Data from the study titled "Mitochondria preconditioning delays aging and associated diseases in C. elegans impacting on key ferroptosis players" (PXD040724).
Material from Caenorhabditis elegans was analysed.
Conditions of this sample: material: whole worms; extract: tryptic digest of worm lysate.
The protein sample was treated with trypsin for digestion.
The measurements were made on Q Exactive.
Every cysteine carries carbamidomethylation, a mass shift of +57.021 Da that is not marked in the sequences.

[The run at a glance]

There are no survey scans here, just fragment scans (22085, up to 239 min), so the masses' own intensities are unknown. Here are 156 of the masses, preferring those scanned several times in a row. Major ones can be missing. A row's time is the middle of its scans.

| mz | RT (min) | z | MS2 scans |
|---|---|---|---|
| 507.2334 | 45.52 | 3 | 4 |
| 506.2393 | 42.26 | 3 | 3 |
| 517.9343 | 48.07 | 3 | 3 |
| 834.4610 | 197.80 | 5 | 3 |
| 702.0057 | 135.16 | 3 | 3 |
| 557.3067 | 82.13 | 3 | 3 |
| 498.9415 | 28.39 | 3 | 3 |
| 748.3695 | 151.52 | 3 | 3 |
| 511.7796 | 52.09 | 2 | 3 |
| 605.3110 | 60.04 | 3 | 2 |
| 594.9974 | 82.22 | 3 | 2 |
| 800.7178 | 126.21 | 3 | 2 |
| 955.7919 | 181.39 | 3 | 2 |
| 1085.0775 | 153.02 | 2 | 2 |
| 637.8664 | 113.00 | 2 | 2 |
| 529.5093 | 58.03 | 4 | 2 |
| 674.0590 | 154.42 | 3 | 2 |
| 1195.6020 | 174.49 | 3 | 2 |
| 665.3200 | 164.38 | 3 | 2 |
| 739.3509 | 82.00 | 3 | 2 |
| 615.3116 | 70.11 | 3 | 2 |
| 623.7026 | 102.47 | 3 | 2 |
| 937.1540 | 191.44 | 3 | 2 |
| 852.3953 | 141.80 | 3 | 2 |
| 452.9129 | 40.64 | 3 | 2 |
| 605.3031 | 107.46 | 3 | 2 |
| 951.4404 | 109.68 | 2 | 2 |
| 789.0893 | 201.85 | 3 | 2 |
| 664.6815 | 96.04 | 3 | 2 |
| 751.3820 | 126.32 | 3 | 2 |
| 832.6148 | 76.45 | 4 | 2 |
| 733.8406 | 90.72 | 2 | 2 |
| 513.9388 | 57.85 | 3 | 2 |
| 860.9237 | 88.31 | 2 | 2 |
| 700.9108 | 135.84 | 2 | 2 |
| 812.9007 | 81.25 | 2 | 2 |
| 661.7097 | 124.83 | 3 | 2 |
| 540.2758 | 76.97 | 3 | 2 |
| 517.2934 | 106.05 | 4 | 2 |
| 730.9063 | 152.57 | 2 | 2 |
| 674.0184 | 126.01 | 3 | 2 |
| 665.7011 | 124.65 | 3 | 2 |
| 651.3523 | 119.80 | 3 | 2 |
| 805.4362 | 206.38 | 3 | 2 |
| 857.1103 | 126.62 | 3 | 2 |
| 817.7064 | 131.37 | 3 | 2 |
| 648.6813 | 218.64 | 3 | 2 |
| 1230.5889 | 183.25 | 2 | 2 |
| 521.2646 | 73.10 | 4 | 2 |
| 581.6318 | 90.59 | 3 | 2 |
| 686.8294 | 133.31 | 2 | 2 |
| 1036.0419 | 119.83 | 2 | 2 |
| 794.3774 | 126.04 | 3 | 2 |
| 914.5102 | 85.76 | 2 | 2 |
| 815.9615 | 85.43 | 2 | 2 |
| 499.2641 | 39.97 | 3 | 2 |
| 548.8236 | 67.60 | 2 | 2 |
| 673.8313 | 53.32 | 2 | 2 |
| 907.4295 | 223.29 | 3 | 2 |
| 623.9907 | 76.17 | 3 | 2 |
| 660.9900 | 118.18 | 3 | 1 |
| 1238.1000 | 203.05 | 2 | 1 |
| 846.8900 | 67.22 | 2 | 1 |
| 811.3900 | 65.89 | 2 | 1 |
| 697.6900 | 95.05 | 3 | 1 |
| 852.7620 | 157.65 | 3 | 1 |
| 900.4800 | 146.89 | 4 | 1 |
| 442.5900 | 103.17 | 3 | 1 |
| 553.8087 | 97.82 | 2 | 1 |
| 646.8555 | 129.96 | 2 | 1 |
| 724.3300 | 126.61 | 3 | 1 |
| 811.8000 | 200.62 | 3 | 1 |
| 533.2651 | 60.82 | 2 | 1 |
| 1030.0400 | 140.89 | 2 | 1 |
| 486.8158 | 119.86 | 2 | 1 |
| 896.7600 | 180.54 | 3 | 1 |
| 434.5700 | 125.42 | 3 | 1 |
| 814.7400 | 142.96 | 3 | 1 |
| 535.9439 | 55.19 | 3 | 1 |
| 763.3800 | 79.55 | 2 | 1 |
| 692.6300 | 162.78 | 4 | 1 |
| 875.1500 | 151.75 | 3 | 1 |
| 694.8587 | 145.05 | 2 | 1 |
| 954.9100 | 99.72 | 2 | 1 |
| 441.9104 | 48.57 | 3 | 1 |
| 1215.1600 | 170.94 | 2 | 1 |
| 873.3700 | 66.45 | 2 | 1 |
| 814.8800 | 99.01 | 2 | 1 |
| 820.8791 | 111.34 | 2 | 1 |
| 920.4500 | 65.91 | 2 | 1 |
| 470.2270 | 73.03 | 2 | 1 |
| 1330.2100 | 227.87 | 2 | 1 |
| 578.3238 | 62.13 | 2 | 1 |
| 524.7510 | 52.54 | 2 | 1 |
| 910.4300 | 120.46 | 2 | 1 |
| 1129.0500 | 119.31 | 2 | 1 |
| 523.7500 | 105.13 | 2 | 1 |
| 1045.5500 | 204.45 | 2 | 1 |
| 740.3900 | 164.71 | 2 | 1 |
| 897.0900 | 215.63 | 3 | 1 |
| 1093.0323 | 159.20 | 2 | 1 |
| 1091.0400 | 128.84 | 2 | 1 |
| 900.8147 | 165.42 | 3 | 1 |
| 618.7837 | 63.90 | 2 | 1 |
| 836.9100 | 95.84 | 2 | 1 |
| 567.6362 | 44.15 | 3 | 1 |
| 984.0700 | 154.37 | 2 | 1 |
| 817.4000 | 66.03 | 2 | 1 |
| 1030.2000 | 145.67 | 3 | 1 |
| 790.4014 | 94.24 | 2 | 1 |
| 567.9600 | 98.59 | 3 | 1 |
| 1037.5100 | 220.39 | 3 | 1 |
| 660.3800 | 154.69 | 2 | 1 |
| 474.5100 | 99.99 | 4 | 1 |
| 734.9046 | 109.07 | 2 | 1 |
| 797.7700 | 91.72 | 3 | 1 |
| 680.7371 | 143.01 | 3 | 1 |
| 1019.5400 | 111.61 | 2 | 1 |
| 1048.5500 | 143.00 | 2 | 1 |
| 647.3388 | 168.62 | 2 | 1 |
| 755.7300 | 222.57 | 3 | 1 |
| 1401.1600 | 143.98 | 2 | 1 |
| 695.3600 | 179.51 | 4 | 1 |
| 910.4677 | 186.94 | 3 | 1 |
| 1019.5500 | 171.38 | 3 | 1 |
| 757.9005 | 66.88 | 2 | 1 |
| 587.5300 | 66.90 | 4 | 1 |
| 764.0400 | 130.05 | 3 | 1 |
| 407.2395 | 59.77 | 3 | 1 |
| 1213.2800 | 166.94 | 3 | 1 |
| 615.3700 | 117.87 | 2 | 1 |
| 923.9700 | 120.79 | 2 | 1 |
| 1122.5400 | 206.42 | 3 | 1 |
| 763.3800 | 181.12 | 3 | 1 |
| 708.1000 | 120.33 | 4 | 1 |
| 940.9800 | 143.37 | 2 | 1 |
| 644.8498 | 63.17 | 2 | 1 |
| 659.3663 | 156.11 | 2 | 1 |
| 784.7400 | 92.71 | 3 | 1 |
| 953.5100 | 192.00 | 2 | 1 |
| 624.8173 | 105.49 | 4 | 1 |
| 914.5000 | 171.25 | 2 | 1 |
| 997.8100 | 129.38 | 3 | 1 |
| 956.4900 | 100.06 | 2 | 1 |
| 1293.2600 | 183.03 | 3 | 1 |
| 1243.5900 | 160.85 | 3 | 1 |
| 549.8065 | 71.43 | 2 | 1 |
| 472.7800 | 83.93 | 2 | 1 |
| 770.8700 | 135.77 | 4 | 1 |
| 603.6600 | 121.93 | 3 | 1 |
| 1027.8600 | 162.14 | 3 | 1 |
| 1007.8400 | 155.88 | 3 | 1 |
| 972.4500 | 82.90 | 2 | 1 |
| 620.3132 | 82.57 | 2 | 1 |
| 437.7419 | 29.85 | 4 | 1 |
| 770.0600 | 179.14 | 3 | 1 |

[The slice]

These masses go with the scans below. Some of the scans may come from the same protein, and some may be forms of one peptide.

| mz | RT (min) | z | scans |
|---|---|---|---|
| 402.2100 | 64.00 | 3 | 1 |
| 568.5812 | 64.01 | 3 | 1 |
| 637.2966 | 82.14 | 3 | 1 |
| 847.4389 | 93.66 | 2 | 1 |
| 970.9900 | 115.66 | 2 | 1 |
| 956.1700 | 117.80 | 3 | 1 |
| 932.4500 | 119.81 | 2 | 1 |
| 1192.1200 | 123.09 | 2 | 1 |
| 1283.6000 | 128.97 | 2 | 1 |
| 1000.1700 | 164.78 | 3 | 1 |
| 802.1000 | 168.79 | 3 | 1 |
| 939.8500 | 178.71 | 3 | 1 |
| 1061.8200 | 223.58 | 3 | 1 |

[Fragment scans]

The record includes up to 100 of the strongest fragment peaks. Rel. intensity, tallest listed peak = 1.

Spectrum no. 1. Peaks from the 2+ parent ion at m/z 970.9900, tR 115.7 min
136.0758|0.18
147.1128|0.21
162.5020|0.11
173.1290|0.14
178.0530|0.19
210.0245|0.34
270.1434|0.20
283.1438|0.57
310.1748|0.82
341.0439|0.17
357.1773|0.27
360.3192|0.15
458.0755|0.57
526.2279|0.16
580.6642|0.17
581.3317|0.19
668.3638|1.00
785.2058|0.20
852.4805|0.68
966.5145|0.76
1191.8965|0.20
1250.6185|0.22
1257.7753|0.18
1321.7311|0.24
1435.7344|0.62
Peak assignments:
136.08: immonium Y
147.11: y_1
270.14: b_3-18
310.17: y_2
357.18: b_4-18
581.33: y_5
668.36: y_6
852.48: y_8
966.51: y_9
1321.73: y_12
1435.73: y_13
Shortlist:
1. STVSMNQNLNAISSAIYK - 90%

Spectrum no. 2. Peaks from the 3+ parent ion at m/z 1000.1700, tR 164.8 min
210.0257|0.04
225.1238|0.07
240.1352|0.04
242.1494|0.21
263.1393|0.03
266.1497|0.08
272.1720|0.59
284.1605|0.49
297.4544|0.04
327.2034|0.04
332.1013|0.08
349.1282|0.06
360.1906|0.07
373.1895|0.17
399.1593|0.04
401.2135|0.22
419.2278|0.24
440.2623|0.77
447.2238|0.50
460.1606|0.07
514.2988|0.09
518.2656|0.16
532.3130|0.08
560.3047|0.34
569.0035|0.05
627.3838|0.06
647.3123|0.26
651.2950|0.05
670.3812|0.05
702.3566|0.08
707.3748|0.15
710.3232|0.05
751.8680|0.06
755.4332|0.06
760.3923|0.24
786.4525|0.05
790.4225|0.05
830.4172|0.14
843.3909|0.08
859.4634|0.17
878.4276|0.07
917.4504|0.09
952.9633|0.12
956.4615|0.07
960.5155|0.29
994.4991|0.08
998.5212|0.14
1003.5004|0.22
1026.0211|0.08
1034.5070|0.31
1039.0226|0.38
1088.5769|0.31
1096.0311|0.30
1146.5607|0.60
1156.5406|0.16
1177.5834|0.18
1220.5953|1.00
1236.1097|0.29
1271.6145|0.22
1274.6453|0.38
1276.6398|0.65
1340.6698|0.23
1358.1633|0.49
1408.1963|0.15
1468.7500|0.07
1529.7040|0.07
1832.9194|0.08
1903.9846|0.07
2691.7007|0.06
Peak assignments:
263.14: internal-VY
266.15: b_3-18
284.16: b_3
360.19: internal-PVY
373.19: y_3-17
419.23: a_4
447.22: b_4
518.27: y_4
532.31: a_5
560.30: b_5
647.31: y_5
707.37: b_6
760.39: y_6
790.42: b_7-18
859.46: y_7
960.52: y_8
994.50: b_9
1088.58: y_9
1096.03: y_19^2
1146.56: y_20^2
1274.65: y_10
1276.64: y_22^2
1358.16: y_23^2
1832.92: y_15
1903.98: y_16
Shortlist:
1. SPVYLFTDATASDVEKWQTVIEQNTR - 99%

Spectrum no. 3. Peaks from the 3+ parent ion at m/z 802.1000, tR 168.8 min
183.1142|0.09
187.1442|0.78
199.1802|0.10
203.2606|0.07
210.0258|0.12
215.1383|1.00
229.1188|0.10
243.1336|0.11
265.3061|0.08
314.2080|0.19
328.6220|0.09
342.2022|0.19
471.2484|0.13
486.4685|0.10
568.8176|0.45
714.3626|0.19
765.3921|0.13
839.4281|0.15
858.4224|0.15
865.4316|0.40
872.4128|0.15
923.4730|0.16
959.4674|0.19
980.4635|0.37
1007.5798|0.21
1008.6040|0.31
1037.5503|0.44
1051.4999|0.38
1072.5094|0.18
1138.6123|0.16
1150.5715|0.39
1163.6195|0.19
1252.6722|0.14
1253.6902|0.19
Peak assignments:
187.14: a_2
215.14: b_2
314.21: b_3
858.42: y_15-17^2
923.47: y_16^2
980.46: y_17-17^2
1007.58: y_9
1138.61: y_10
1252.67: y_11
Shortlist:
1. TLVLMLETSYNMGSSIFQLKK as its M+1 isotope - 90%

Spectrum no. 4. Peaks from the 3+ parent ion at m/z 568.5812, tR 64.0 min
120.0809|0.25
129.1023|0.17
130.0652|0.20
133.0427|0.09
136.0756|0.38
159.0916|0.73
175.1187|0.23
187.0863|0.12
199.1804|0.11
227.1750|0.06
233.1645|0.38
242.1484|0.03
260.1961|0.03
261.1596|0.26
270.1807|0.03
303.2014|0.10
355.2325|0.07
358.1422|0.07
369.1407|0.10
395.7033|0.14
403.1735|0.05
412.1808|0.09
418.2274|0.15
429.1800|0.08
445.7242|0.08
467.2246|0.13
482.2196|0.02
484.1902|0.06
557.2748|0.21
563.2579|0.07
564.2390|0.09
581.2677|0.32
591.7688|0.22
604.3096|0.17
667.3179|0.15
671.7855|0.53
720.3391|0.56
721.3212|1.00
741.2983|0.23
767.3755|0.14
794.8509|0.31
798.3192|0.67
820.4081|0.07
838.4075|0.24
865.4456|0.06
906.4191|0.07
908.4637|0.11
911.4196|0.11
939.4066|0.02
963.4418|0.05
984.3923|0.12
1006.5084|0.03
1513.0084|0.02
Peak assignments:
133.04: immonium C(cam)
136.08: immonium Y
159.09: immonium W
175.12: y_1
358.14: internal-PEM
429.18: internal-PEMA
467.22: y_3
482.22: b_8^2
484.19: y_7-17^2
557.27: b_5
563.26: y_4-18
564.24: y_4-17
581.27: y_4
720.34: b_6
741.30: y_5
798.32: y_6
906.42: b_7
963.44: b_8
984.39: y_7
Shortlist:
1. KPEMAYWGCNYER - 99%

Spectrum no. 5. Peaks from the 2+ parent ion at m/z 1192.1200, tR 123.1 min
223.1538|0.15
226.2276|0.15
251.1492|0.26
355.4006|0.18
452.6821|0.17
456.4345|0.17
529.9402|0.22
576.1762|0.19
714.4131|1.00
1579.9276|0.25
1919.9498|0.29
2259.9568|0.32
Peak assignments:
223.15: a_2
251.15: b_2
714.41: y_6
1919.95: y_17
Shortlist:
1. HLLVYVTQTNPTDADPSELLR as its M+1 isotope - 55%

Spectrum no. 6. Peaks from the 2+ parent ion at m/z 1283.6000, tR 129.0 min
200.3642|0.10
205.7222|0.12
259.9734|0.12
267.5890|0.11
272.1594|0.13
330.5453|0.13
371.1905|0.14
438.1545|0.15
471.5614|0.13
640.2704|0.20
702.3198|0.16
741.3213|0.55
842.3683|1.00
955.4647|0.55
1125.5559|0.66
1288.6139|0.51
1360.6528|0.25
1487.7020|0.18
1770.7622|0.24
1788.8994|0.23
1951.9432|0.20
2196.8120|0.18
Peak assignments:
272.16: b_3
371.19: internal-IEQ
640.27: y_5
741.32: y_6
842.37: y_7
955.46: y_8
1125.56: y_10
1288.61: y_11
1487.70: y_13
Shortlist:
1. SAIEQSYANNQAYGLLTTCDAFK as its M+1 isotope - 60%
2. SAIEQSYANN(+0.98)QAYGLLTTCDAFK - 20%
3. SAIEQSYAN(+0.98)NQAYGLLTTCDAFK - 5%
The 1 Da shift has two readings: isotope or deamidation.

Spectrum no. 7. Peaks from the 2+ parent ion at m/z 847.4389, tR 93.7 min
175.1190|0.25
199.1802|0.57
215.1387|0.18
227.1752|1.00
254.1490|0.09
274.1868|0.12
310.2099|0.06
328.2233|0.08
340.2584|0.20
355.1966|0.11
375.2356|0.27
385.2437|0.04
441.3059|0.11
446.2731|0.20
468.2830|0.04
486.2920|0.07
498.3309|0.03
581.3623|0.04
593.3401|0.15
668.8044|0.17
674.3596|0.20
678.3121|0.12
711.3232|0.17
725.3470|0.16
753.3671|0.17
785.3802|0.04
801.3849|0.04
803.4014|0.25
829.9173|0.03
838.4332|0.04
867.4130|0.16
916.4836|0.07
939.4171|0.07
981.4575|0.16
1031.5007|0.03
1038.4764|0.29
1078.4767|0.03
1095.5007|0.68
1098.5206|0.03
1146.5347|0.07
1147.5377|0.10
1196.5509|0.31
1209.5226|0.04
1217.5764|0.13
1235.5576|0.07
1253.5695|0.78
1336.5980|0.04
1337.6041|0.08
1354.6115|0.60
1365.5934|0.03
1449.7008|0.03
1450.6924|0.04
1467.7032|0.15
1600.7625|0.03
Peak assignments:
175.12: y_1
199.18: a_2
215.14: internal-LT
227.18: b_2
274.19: y_2
310.21: internal-LLT-18
328.22: internal-LLT
340.26: b_3
375.24: y_3
385.24: internal-LLTG
441.31: b_4
446.27: y_4
498.33: b_5
581.36: b_6-18
593.34: y_5
668.80: y_13-18^2
725.35: y_14-18^2
753.37: y_6
838.43: precursor-18^2
867.41: y_7
981.46: y_8
1038.48: y_9
1078.48: y_10-17
1095.50: y_10
1196.55: y_11
1235.56: y_12-18
1253.57: y_12
1336.60: y_13-18
1337.60: y_13-17
1354.61: y_13
1449.70: y_14-18
1450.69: y_14-18 isotope
1467.70: y_14
Shortlist:
1. ILLTGTGGNNCFATVR - 99%

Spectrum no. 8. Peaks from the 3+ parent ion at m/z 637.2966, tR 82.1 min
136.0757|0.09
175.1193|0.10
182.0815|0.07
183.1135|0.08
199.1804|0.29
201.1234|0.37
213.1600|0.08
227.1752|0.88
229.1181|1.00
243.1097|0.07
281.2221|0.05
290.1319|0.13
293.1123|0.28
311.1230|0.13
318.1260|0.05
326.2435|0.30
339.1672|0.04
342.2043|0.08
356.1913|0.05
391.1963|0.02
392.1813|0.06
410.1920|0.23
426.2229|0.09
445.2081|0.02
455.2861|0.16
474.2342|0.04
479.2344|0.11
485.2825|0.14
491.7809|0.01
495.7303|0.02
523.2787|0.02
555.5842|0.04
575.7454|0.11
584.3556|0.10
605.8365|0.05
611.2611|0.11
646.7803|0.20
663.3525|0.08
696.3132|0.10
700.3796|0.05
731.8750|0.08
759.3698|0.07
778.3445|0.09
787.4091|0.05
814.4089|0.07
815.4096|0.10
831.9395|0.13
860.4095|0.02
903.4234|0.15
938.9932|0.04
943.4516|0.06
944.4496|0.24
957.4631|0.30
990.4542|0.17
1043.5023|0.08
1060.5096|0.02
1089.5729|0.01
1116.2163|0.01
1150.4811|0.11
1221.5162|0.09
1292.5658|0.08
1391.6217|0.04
Peak assignments:
136.08: immonium Y
175.12: y_1
339.17: b_3-17
356.19: b_3
391.20: internal-QYV
426.22: y_3
495.73: y_8^2
575.75: y_9^2
611.26: y_10^2
646.78: y_11^2
696.31: y_12^2
759.37: y_5
903.42: y_7
990.45: y_8
1150.48: y_9
1221.52: y_10
1292.57: y_11
1391.62: y_12
Shortlist:
1. LNQYVAACSGSFWNHR - 99%

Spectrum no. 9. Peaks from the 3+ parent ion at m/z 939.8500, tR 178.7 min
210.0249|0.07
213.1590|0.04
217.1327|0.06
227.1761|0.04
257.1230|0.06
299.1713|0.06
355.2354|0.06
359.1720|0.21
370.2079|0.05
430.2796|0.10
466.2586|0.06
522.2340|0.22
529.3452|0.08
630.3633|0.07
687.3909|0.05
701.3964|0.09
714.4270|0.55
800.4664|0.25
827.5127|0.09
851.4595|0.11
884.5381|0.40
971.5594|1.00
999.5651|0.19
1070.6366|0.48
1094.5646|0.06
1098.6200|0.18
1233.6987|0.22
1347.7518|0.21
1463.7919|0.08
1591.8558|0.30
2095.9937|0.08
Peak assignments:
227.18: b_2
257.12: internal-QQ
299.17: internal-AVQ
355.24: b_3
359.17: internal-PFN
370.21: internal-LQQ
430.28: y_4
522.23: internal-PFNY
529.35: y_5
630.36: b_5
701.40: b_6
714.43: y_7
800.47: b_7
827.51: y_8
851.46: y_16-18^2
884.54: y_9
971.56: y_10
999.57: b_9
1070.64: y_11
1098.62: b_10
1233.70: y_12
1347.75: y_13
1591.86: y_15
Shortlist:
1. ILQQFAVQAVQPFNYVSGLGQVAALR - 99%

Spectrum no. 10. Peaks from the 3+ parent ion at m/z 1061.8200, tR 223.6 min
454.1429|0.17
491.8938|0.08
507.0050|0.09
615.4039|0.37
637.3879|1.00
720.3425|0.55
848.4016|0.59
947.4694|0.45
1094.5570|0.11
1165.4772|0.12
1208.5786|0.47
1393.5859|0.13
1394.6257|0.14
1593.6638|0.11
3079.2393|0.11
Peak assignments:
720.34: y_6
848.40: y_7
947.47: y_8
1165.48: b_9-17
1208.58: y_10
1393.59: b_11-17
Shortlist:
1. CFYLAQDFHDLMNYGVNFVQGQSCLR as its M+1 isotope - 55%
2. CFYLAQDFHDLMN(+0.98)YGVNFVQGQSCLR - 5%
The 1 Da shift has two readings: isotope or deamidation.

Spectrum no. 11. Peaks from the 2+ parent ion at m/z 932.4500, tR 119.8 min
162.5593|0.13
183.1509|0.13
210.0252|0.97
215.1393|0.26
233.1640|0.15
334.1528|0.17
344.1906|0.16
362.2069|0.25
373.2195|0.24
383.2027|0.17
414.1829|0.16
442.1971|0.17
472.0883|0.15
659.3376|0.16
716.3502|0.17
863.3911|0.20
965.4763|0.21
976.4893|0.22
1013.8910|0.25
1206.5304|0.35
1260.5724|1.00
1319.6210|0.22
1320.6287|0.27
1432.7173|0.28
Peak assignments:
373.22: y_3
414.18: b_4-18
863.39: y_8
976.49: y_9
1206.53: y_11
1319.62: b_12
1320.63: b_12 isotope
1432.72: y_13
Shortlist:
1. MNSVLIDDLASCATPTR - 90%

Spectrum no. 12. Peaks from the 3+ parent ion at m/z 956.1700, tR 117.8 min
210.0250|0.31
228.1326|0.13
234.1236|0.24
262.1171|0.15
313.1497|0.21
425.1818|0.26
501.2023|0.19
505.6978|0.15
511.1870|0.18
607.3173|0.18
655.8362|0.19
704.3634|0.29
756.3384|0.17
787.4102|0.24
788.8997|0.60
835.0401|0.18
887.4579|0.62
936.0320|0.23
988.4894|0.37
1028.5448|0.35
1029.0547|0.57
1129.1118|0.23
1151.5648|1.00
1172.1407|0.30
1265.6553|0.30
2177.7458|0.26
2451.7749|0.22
Peak assignments:
234.12: a_2
262.12: b_2
425.18: b_3
607.32: y_11^2
655.84: y_12^2
704.36: y_13^2
936.03: y_17^2
1028.54: y_19^2
1029.05: y_19^2 isotope
1172.14: y_22^2
Shortlist:
1. NFYVSTVGQRPPLPPPPATCDLNVVK - 90%

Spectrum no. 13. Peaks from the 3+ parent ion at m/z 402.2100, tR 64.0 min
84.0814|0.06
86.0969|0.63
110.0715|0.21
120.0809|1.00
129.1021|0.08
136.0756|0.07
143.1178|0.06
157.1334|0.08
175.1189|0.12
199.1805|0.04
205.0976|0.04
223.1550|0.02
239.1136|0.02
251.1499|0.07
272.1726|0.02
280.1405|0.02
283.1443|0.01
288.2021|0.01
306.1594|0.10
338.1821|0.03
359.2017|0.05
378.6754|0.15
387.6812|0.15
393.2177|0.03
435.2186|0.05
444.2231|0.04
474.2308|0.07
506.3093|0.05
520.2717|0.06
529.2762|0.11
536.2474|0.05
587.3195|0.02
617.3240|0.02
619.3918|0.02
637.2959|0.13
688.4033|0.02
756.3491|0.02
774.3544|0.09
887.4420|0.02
Peak assignments:
86.10: immonium L/I
110.07: immonium H
120.08: immonium F
175.12: y_1
205.10: b_2
223.16: internal-LH-28
239.11: internal-HT
251.15: internal-LH
306.16: y_2
378.68: y_6-18^2
387.68: y_6^2
435.22: y_7-18^2
444.22: y_7^2
520.27: y_9-18^2
529.28: y_9^2
536.25: y_4
637.30: y_5
756.35: y_6-18
774.35: y_6
887.44: y_7
Shortlist:
1. FGLLHTTEMR - 99%

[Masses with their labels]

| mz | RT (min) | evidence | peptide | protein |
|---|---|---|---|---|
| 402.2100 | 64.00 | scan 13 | FGLLHTTEMR | hrg-11.3 |
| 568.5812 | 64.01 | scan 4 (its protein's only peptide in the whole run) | KPEMAYWGCNYER | nspg-14 (rests on one peptide) |
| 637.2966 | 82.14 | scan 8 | LNQYVAACSGSFWNHR | hrg-11.3 |
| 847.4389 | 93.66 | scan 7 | ILLTGTGGNNCFATVR | hrg-11.3 |
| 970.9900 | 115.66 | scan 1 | STVSMNQNLNAISSAIYK | hrg-11.3 |
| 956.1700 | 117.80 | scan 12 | NFYVSTVGQRPPLPPPPATCDLNVVK | hrg-11.3 |
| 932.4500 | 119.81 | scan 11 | MNSVLIDDLASCATPTR | hrg-11.3 |
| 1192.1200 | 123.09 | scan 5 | HLLVYVTQTNPTDADPSELLR as its M+1 isotope (uncertain) | hrg-11.3, if the peptide is right |
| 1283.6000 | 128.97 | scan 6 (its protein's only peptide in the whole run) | SAIEQSYANNQAYGLLTTCDAFK as its M+1 isotope (uncertain) | nspg-14 (rests on one peptide) |
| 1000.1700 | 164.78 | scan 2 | SPVYLFTDATASDVEKWQTVIEQNTR | hrg-11.3 |
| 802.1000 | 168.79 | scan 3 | TLVLMLETSYNMGSSIFQLKK as its M+1 isotope | hrg-11.3 |
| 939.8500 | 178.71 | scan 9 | ILQQFAVQAVQPFNYVSGLGQVAALR | hrg-11.3 |
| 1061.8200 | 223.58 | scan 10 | CFYLAQDFHDLMNYGVNFVQGQSCLR as its M+1 isotope (uncertain) | hrg-11.3, if the peptide is right |

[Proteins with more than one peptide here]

- Scans 1, 2, 3, 7, 8, 9, 11, 12 and 13: 9 peptides of C-type LECtin (hrg-11.3, G5ECR0). These scans cover residues 391-408, 482-507, 568-584, 1116-1131, 1483-1503, 1762-1777, 1838-1847, 1887-1912 and 1932-1957 of its 2103 residues. Scans 5 and 10 may belong here too.
- Scans 4 and 6: 2 peptides of DUF19 domain-containing protein (nspg-14, Q95Y29). These scans cover residues 60-82 and 198-210 of its 231 residues.